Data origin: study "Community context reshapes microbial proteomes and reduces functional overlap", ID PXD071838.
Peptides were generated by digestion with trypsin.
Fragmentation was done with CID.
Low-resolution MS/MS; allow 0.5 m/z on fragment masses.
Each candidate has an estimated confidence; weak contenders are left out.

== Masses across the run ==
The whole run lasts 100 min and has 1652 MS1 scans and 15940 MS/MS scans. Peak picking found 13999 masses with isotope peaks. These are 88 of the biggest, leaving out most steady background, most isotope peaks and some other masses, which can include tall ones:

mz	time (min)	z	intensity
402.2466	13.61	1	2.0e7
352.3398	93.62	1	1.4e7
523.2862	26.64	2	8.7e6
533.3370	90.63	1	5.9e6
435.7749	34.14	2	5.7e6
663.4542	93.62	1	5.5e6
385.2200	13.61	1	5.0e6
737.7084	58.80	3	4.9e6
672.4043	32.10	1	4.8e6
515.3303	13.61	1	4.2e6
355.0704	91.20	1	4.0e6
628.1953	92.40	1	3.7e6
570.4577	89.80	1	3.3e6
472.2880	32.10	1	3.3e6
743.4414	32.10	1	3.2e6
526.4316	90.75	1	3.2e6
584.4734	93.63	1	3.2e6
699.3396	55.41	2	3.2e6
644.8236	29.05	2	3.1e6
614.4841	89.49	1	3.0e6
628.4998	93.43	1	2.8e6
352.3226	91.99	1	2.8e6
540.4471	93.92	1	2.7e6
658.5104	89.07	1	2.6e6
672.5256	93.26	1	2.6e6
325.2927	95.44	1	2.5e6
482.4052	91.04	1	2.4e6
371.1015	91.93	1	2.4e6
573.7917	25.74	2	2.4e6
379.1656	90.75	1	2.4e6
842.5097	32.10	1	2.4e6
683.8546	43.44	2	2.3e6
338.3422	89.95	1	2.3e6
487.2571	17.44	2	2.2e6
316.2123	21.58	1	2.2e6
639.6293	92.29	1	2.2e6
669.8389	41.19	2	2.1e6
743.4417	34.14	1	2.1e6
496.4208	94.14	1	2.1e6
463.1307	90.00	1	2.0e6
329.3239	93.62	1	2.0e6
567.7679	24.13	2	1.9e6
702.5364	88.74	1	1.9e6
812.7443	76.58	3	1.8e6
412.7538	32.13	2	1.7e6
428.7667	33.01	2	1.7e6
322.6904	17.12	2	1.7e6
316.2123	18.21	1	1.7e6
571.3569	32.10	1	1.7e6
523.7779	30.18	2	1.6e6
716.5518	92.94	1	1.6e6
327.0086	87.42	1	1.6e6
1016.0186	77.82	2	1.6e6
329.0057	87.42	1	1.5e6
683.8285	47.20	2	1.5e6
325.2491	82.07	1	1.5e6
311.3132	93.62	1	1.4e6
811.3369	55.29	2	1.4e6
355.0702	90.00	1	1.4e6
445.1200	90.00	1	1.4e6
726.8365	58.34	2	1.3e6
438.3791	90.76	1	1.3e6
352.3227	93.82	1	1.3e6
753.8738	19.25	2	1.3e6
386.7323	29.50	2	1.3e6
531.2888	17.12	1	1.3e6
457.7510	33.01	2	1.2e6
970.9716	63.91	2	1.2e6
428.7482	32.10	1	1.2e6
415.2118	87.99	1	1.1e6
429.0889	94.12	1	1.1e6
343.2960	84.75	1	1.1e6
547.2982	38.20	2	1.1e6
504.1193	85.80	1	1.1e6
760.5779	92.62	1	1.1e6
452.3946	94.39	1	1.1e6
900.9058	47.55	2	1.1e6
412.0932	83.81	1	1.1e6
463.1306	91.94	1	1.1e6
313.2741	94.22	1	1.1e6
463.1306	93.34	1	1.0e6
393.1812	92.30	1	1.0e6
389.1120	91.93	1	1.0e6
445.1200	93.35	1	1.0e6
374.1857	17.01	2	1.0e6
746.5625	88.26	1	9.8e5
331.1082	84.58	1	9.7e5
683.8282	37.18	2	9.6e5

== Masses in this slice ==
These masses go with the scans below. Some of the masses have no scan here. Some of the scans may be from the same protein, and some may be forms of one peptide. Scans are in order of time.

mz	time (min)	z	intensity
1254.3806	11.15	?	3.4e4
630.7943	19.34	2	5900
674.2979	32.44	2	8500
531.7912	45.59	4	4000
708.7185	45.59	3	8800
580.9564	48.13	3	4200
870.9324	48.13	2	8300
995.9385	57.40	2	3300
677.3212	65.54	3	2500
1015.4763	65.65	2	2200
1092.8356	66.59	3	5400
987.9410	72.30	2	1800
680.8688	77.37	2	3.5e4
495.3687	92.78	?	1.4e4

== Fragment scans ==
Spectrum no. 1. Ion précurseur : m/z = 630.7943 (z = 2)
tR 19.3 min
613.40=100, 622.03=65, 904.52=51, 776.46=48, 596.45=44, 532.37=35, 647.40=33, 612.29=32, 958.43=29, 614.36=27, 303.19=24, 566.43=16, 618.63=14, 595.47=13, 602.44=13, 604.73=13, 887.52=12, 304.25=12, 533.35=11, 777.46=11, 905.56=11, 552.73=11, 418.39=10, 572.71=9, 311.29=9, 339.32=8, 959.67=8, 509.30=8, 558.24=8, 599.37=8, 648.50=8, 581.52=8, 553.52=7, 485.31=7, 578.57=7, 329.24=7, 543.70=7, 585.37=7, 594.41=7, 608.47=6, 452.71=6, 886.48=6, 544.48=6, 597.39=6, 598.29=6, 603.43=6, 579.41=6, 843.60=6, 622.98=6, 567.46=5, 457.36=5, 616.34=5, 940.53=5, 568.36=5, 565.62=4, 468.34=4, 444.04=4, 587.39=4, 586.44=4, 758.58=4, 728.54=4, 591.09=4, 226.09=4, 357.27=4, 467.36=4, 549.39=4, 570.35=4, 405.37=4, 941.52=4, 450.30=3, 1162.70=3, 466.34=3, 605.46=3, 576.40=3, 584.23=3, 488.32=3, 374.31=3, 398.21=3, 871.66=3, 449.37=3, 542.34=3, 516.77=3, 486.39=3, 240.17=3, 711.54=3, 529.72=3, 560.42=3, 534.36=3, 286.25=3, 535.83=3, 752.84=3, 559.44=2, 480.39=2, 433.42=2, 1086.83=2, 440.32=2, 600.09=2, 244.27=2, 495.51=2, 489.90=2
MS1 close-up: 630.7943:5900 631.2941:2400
Annotated peaks:
303.19 → y2
418.39 → y3
533.35 → y4
647.40 → y5
776.46 → y6
904.52 → y7
552.73 → y9²⁺
244.27 → b3
357.27 → b4
485.31 → b5
728.54 → b7
843.60 → b8
958.43 → b9
286.25 → y2-NH3
886.48 → y7-H2O
887.52 → y7-NH3
339.32 → b4-H2O
467.36 → b5-H2O
468.34 → b5-NH3
596.45 → b6-H2O
940.53 → b9-H2O
329.24 → a4
622.03 → p-H2O²⁺
486.39 → b5 M+1
534.36 → y4 M+1
648.50 → y5 M+1
777.46 → y6 M+1
905.56 → y7 M+1
Proposed sequence: VGSIQENDDQR - secure, 99%

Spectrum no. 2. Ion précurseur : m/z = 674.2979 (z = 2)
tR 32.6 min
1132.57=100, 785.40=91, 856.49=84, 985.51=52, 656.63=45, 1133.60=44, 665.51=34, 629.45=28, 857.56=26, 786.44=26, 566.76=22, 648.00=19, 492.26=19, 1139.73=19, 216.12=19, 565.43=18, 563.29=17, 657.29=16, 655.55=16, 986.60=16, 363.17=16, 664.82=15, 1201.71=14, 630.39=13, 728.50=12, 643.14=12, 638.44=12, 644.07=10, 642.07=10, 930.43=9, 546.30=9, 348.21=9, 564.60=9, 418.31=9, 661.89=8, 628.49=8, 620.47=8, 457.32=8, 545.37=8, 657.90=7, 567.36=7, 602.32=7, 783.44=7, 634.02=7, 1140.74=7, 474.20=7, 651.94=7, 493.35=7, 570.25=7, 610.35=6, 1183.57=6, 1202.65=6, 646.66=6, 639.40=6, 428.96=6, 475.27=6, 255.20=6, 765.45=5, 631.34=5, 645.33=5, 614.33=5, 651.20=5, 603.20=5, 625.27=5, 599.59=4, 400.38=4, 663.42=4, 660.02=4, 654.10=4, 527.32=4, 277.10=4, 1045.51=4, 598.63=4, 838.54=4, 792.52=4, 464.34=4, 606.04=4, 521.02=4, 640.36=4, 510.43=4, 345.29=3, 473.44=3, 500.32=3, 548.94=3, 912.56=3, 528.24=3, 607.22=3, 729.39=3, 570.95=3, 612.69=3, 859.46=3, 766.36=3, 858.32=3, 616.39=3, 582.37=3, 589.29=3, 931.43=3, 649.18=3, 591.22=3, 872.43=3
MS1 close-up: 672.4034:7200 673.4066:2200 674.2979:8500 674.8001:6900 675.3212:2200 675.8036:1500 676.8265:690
Annotated peaks:
418.31 → y4
565.43 → y5
728.50 → y6
785.40 → y7
856.49 → y8
985.51 → y9
1132.57 → y10
566.76 → y10²⁺
216.12 → b2
363.17 → b3
492.26 → b4
563.29 → b5
620.47 → b6
783.44 → b7
930.43 → b8
1045.51 → b9
838.54 → y8-H2O
345.29 → b3-H2O
474.20 → b4-H2O
545.37 → b5-H2O
546.30 → b5-NH3
602.32 → b6-H2O
765.45 → b7-H2O
1183.57 → b11-H2O
464.34 → a4
665.51 → p-H2O²⁺
729.39 → y6 M+1
786.44 → y7 M+1
857.56 → y8 M+1
931.43 → b8 M+1
986.60 → y9 M+1
1133.60 → y10 M+1
Proposed sequence: SQFEAGYM[+15.9949]DGVK - secure, 99%

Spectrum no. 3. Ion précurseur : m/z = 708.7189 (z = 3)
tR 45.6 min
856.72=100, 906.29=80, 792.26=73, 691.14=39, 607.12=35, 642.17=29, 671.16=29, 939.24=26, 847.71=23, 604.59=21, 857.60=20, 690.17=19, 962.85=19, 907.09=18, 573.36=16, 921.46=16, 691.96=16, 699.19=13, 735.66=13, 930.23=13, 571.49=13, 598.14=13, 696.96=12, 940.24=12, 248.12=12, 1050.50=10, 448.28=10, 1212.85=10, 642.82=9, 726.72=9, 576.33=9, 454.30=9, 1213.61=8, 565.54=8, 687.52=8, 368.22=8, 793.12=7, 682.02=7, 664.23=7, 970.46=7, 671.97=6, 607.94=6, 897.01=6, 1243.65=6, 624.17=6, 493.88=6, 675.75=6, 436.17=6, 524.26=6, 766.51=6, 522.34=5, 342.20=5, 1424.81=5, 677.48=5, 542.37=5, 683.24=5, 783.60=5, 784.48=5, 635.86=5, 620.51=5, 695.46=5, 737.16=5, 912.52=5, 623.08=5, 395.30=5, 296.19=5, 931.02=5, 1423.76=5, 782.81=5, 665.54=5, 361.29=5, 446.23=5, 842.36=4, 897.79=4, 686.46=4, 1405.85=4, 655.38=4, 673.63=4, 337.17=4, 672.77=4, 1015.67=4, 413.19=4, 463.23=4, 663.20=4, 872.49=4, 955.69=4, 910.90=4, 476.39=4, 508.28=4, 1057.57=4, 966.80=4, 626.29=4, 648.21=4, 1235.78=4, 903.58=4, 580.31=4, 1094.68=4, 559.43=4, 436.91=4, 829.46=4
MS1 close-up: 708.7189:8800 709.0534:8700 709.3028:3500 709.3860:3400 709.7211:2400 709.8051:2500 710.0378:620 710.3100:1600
Annotated peaks:
248.12 → y2
476.39 → y4
573.36 → y5
493.88 → y9²⁺
1212.85 → y11
607.12 → y11²⁺
671.16 → y12²⁺
735.66 → y13²⁺
792.26 → y14²⁺
856.72 → y15²⁺
571.49 → y15³⁺
906.29 → y16²⁺
604.59 → y16³⁺
962.85 → y17²⁺
642.17 → y17³⁺
413.19 → b4
542.37 → b5
655.38 → b6
912.52 → b8
1423.76 → b13
939.24 → b17²⁺
847.71 → y15-H2O²⁺
296.19 → b3-H2O
395.30 → b4-H2O
524.26 → b5-H2O
930.23 → b17-H2O²⁺
Proposed sequence: EAIVEIEKPEDAVKPVETK - secure, 99%

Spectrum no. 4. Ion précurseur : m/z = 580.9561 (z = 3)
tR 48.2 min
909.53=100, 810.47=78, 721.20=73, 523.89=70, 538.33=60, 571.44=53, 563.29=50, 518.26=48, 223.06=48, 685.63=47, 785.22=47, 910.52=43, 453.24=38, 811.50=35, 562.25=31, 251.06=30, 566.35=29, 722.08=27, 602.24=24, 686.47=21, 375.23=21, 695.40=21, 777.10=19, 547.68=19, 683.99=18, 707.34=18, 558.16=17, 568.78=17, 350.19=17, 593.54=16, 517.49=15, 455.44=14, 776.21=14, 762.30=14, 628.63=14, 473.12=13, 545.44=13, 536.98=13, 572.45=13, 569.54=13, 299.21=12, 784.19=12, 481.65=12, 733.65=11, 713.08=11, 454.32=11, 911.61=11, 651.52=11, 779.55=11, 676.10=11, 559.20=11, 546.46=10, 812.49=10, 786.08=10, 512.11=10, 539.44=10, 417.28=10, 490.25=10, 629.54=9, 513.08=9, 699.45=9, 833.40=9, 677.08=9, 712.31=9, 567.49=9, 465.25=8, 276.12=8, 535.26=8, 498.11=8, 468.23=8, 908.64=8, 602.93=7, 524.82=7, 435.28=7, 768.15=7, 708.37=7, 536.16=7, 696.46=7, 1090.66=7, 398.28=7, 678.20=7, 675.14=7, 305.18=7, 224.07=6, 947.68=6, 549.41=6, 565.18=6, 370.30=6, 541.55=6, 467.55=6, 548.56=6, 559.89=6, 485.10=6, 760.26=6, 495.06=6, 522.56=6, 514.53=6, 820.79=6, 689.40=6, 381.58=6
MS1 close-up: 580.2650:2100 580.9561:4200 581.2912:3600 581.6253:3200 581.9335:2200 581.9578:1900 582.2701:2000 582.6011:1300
Annotated peaks:
276.12 → y2
375.23 → y3
538.33 → y4
651.52 → y5
779.55 → y6
908.64 → y7
490.25 → y8²⁺
562.25 → b5
762.30 → b7
833.40 → b8
1090.66 → b10
602.24 → b11²⁺
683.99 → b12²⁺
733.65 → b13²⁺
784.19 → b14²⁺
536.98 → b10-H2O²⁺
417.28 → b8²⁺ or b4-NH3
539.44 → y4 M+1
Proposed sequence: GM[+15.9949]TQQSLAEQLYVTR - probable, 90%

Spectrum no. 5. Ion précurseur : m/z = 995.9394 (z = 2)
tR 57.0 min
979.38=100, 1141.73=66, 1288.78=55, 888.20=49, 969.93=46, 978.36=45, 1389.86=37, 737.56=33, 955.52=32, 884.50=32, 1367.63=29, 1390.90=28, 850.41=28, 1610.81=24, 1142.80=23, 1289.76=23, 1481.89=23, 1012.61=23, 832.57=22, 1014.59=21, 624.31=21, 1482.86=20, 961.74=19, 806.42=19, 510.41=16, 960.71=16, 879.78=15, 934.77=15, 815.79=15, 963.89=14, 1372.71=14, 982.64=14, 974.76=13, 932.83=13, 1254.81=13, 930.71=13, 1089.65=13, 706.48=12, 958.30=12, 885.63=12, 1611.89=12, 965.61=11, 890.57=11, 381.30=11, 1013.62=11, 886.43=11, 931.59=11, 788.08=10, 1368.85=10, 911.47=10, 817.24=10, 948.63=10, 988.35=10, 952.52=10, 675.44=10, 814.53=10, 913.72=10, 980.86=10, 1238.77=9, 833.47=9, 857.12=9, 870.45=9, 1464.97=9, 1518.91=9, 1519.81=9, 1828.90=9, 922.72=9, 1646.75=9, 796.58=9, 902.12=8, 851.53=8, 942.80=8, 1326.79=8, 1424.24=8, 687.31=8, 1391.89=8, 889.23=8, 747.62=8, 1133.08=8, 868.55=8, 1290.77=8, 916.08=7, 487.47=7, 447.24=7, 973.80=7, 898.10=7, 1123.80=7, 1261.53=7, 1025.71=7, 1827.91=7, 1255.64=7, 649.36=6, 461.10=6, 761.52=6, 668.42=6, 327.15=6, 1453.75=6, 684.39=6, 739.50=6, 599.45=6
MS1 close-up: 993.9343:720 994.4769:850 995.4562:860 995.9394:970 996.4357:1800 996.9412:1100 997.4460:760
Annotated peaks:
381.30 → y3
510.41 → y4
624.31 → y5
737.56 → y6
884.50 → y7
1012.61 → y8
1141.73 → y9
1288.78 → y10
1389.86 → y11
1646.75 → y13
888.20 → y14²⁺
952.52 → y15²⁺
850.41 → b7
979.38 → b8
1254.81 → b10
1367.63 → b11
1481.89 → b12
1610.81 → b13
1123.80 → y9-H2O
1372.71 → y11-NH3
327.15 → b3-H2O
832.57 → b7-H2O
1089.65 → b9-H2O
1827.91 → b15-NH3
675.44 → a6
1453.75 → a12
851.53 → b7 M+1
885.63 → y7 M+1
1013.62 → y8 M+1
1142.80 → y9 M+1
1255.64 → b10 M+1
1289.76 → y10 M+1
1390.90 → y11 M+1
1482.86 → b12 M+1
1611.89 → b13 M+1
1828.90 → b15-NH3 M+1
Proposed sequence: SEQEQTFEQM[+15.9949]LNESFK - secure, 99%

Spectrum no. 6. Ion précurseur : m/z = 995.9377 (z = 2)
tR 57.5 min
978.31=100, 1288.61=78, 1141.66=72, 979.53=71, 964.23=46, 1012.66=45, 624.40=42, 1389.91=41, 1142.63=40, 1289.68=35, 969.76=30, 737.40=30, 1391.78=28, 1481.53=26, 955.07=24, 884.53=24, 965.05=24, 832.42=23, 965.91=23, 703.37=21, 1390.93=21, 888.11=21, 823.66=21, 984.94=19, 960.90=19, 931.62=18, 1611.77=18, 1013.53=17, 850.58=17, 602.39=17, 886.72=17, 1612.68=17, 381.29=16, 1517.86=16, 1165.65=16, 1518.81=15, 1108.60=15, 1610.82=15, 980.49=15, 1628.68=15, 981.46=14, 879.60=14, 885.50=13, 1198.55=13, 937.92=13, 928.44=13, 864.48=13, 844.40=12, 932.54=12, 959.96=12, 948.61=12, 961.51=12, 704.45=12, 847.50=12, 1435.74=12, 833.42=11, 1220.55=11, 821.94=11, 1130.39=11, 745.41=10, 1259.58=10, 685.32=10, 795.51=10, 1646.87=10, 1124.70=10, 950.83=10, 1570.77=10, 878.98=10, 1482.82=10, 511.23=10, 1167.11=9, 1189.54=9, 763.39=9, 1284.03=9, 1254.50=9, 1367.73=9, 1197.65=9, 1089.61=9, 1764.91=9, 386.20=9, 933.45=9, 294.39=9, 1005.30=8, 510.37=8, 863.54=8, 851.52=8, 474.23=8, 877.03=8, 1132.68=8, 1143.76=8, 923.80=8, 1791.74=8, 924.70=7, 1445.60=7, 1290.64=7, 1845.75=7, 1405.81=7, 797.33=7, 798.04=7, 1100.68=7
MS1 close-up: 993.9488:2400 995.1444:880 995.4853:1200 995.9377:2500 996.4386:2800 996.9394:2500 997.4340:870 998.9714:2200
Same precursor as scan 5 and at about the same time. The peaks in common include that scan's y6, y7, y8, y9, y10, y11, y13 and y14²⁺.
Annotated peaks:
294.39 → y2
381.29 → y3
510.37 → y4
624.40 → y5
737.40 → y6
884.53 → y7
1012.66 → y8
1141.66 → y9
1288.61 → y10
1389.91 → y11
1517.86 → y12
1646.87 → y13
888.11 → y14²⁺
474.23 → b4
602.39 → b5
703.37 → b6
850.58 → b7
1254.50 → b10
1367.73 → b11
1481.53 → b12
1610.82 → b13
685.32 → b6-H2O
832.42 → b7-H2O
961.51 → b8-H2O
1089.61 → b9-H2O
704.45 → b6 M+1
851.52 → b7 M+1
885.50 → y7 M+1
1013.53 → y8 M+1
1142.63 → y9 M+1
1289.68 → y10 M+1
1390.93 → y11 M+1
1518.81 → y12 M+1
1611.77 → b13 M+1
Proposed sequence: SEQEQTFEQM[+15.9949]LNESFK - secure, 99%

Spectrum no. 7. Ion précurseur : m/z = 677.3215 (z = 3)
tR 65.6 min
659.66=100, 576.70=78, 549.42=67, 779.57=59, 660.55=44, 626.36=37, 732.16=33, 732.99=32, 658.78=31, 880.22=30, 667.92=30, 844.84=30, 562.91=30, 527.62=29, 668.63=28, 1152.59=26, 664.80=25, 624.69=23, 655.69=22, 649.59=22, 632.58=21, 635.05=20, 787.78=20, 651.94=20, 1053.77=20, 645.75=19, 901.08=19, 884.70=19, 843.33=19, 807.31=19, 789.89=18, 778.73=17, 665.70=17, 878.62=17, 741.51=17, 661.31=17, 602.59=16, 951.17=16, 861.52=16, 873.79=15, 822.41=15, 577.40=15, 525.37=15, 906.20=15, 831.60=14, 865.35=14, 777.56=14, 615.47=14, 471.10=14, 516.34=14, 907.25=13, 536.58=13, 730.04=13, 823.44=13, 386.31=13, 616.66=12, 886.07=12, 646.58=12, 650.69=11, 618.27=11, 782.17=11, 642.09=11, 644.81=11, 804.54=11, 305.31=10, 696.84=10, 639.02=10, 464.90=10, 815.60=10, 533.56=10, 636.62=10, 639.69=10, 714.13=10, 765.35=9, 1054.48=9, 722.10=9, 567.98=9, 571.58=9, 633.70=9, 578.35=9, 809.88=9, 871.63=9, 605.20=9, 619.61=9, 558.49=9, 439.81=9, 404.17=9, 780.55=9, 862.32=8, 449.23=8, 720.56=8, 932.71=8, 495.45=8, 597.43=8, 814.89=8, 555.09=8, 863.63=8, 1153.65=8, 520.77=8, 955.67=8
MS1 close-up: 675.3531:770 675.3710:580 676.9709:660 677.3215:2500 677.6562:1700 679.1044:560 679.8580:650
Annotated peaks:
386.31 → y3
549.42 → y4
779.57 → y6
878.62 → y7
562.91 → y9²⁺
777.56 → b6
527.62 → b8²⁺
1152.59 → b9
576.70 → b9²⁺
626.36 → b10²⁺
741.51 → b12²⁺
880.22 → b14²⁺
667.92 → b11-H2O²⁺
780.55 → y6 M+1
1153.65 → b9 M+1
Proposed sequence: YQDQEIEFVVTEYNPR - probable, 90%

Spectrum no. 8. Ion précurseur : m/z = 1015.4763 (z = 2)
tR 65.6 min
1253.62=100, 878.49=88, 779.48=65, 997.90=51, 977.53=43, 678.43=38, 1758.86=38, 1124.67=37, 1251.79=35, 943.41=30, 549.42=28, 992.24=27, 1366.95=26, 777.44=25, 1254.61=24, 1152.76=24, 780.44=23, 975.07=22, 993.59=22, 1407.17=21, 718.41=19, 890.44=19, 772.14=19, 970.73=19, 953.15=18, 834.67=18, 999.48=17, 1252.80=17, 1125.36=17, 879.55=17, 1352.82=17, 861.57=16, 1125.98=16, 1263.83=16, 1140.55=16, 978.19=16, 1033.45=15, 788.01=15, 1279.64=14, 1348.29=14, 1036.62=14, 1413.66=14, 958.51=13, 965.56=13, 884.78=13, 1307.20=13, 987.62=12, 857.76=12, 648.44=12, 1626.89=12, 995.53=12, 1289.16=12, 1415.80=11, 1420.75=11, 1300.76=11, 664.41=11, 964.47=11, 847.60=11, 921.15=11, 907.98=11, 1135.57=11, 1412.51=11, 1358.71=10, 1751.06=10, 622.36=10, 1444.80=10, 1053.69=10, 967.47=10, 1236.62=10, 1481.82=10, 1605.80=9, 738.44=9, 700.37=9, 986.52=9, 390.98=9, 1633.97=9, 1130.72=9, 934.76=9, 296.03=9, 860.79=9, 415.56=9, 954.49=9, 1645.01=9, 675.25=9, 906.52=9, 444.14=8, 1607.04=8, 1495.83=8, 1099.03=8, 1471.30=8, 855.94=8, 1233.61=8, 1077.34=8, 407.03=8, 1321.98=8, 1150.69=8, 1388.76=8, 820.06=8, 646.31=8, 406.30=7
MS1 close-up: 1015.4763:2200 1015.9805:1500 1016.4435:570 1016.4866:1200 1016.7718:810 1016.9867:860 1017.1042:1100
Same neutral mass as scan 7, in a different charge state and at about the same time. Recurring here: that scan's b6, b9, y4, y6 and y7.
Annotated peaks:
549.42 → y4
678.43 → y5
779.48 → y6
878.49 → y7
977.53 → y8
1124.67 → y9
1253.62 → y10
1495.83 → y12
664.41 → b5
777.44 → b6
906.52 → b7
1053.69 → b8
1152.76 → b9
1251.79 → b10
1352.82 → b11
1481.82 → b12
1758.86 → b14
646.31 → b5-H2O
1135.57 → b9-NH3
1233.61 → b10-H2O
1626.89 → b13-H2O
780.44 → y6 M+1
879.55 → y7 M+1
1252.80 → b10 M+1
1254.61 → y10 M+1
Proposed sequence: YQDQEIEFVVTEYNPR - secure, 99%

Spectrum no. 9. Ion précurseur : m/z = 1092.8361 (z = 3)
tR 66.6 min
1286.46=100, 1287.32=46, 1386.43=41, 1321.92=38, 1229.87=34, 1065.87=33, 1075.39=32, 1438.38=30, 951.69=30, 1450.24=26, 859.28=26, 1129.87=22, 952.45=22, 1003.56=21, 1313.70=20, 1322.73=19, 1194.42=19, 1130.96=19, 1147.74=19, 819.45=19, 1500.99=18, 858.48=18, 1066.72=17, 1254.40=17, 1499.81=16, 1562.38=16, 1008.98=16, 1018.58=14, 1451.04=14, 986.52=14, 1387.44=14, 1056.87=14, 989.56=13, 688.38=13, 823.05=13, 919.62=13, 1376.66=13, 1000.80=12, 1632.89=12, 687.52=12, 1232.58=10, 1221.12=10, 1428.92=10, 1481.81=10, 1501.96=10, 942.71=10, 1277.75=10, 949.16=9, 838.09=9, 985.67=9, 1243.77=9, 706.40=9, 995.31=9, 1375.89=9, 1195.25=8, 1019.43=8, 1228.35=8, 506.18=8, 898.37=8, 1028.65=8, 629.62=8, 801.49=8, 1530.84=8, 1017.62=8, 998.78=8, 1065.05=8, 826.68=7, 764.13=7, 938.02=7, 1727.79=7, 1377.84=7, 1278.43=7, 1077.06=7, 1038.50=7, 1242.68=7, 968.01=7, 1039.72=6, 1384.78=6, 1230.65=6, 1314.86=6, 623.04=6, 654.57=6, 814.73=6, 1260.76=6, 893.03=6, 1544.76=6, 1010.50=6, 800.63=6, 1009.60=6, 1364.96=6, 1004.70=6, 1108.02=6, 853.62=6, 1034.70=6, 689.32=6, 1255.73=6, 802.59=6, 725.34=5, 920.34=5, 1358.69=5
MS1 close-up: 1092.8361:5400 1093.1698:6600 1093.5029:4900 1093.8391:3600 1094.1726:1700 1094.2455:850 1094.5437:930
Annotated peaks:
506.18 → y4
706.40 → y6
819.45 → y7
1018.58 → y9
1147.74 → y10
1375.89 → y12
1632.89 → y15
629.62 → b6
1129.87 → b10
623.04 → b11²⁺
823.05 → b15²⁺
858.48 → b16²⁺
951.69 → b18²⁺
1008.98 → b19²⁺
1065.87 → b20²⁺
1194.42 → b22²⁺
1229.87 → b23²⁺
1286.46 → b24²⁺
1321.92 → b25²⁺
1386.43 → b26²⁺
1450.24 → b27²⁺
1500.99 → b28²⁺
688.38 → y6-H2O
801.49 → y7-H2O
1242.68 → y11-H2O
1243.77 → y11-NH3
1358.69 → y12-NH3
1428.92 → y26-H2O²⁺
942.71 → b18-H2O²⁺
1056.87 → b20-H2O²⁺
689.32 → y6-H2O M+1
1019.43 → y9 M+1
1130.96 → b10 M+1
Proposed sequence: AM[+15.9949]LAPEKKEDDGEDVASVDIEQAIAEQTEE - secure, 99%

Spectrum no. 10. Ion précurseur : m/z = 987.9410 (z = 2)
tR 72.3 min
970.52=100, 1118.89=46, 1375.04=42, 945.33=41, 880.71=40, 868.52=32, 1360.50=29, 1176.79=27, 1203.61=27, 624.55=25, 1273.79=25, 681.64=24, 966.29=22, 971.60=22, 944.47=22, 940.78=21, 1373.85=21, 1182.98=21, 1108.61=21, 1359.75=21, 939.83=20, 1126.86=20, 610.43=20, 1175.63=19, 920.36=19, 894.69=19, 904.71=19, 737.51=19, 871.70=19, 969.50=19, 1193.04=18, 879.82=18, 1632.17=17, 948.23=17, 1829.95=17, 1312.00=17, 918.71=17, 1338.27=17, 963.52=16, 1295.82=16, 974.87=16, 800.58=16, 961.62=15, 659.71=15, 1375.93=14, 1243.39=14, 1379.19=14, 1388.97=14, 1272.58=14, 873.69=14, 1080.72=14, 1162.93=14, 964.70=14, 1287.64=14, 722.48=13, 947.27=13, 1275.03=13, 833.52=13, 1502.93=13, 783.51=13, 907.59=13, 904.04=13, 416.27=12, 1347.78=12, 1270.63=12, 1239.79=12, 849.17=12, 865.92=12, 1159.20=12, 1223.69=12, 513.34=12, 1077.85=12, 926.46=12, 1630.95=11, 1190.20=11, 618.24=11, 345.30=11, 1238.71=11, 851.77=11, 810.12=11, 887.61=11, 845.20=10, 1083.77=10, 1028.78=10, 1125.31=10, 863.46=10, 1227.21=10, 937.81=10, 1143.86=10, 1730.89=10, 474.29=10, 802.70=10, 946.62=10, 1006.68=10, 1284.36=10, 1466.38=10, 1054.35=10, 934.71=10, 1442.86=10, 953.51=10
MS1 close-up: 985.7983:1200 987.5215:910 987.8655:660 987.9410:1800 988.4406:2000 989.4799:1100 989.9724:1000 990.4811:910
Relative to scan 6, the neutral mass is about 15.99 Da lighter. Recurring here: that scan's b4, y5 and y6. Shifted by that mass: that scan's b10 to 1238.71, y7 to 868.52, y10 to 1272.58, y11 to 1373.85, y13 to 1630.95.
Annotated peaks:
624.55 → y5
737.51 → y6
868.52 → y7
1272.58 → y10
1373.85 → y11
1630.95 → y13
345.30 → b3
474.29 → b4
1238.71 → b10
1108.61 → y9-NH3
833.52 → b7-NH3
961.62 → b8-H2O
Proposed sequence: SEQEQTFEQMLNESFK - probable, 90%

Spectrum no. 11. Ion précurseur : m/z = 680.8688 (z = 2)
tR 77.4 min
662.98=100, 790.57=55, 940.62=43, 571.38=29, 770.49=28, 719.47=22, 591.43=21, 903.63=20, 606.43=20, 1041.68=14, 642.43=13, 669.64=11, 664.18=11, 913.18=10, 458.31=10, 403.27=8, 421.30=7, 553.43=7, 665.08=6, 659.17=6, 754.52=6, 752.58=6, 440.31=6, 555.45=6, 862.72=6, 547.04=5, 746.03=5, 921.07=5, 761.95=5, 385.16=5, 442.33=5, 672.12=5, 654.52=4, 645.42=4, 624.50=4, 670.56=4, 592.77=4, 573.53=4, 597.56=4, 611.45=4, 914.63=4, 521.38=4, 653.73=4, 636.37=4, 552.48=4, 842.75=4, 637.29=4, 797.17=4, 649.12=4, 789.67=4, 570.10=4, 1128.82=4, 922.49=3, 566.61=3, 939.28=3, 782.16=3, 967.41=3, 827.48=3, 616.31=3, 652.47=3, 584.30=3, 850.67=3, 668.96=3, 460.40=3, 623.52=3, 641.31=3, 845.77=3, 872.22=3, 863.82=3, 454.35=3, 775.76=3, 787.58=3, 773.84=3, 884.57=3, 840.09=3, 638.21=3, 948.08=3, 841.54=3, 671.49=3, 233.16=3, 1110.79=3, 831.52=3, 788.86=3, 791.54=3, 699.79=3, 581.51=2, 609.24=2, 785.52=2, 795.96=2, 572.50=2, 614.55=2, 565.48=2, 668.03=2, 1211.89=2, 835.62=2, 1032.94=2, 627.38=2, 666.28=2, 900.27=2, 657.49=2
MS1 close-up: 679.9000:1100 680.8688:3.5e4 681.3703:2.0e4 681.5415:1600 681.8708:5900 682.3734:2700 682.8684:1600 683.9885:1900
Annotated peaks:
233.16 → y2
421.30 → y4
591.43 → y6
719.47 → y7
790.57 → y8
903.63 → y9
458.31 → b5
571.38 → b6
642.43 → b7
770.49 → b8
827.48 → b9
940.62 → b10
1041.68 → b11
403.27 → y4-H2O
440.31 → b5-H2O
553.43 → b6-H2O
624.50 → b7-H2O
572.50 → b6 M+1
791.54 → y8 M+1
Proposed sequence: VSAAEIAQGITSTI - secure, 99%

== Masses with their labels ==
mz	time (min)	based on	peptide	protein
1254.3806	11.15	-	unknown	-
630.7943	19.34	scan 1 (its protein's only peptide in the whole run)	VGSIQENDDQR	Zinc protease (A0A1M7IL32) (rests on one peptide)
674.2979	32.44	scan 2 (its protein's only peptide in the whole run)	SQFEAGYM[+15.9949]DGVK	Multiple sugar transport system permease protein (A0A1M6F769) (rests on one peptide)
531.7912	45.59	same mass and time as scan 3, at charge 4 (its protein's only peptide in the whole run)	EAIVEIEKPEDAVKPVETK	Preprotein translocase subunit YajC (A0A1M5PMS9) (rests on one peptide)
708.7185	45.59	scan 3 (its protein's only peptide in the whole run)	EAIVEIEKPEDAVKPVETK	Preprotein translocase subunit YajC (A0A1M5PMS9) (rests on one peptide)
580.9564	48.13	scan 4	GM[+15.9949]TQQSLAEQLYVTR	Helix-turn-helix domain-containing protein (A0A1M6G9R2)
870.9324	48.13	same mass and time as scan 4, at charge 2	GM[+15.9949]TQQSLAEQLYVTR	Helix-turn-helix domain-containing protein (A0A1M6G9R2)
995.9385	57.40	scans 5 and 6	SEQEQTFEQM[+15.9949]LNESFK	Small subunit ribosomal protein S1 (A0A1M6EGE7)
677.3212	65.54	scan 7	YQDQEIEFVVTEYNPR	Small subunit ribosomal protein S1 (A0A1M6EGE7)
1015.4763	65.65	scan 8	YQDQEIEFVVTEYNPR	Small subunit ribosomal protein S1 (A0A1M6EGE7)
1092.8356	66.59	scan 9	AM[+15.9949]LAPEKKEDDGEDVASVDIEQAIAEQTEE	Small subunit ribosomal protein S1 (A0A1M6EGE7)
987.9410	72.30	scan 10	SEQEQTFEQMLNESFK	Small subunit ribosomal protein S1 (A0A1M6EGE7)
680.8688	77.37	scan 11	VSAAEIAQGITSTI	Helix-turn-helix domain-containing protein (A0A1M6G9R2)
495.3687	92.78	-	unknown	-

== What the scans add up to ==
- Scans 4 and 11: 2 peptides of Helix-turn-helix domain-containing protein (SAMN02745229_04049, A0A1M6G9R2, Butyrivibrio fibrisolvens). These scans cover residues 16-30 and 291-304 of its 304 residues.
- Scans 5, 6, 7, 8, 9 and 10: 3 peptides of Small subunit ribosomal protein S1 (SAMN02745229_03722, A0A1M6EGE7, Butyrivibrio fibrisolvens). These scans cover residues 2-17, 151-166 and 349-378 of its 378 residues.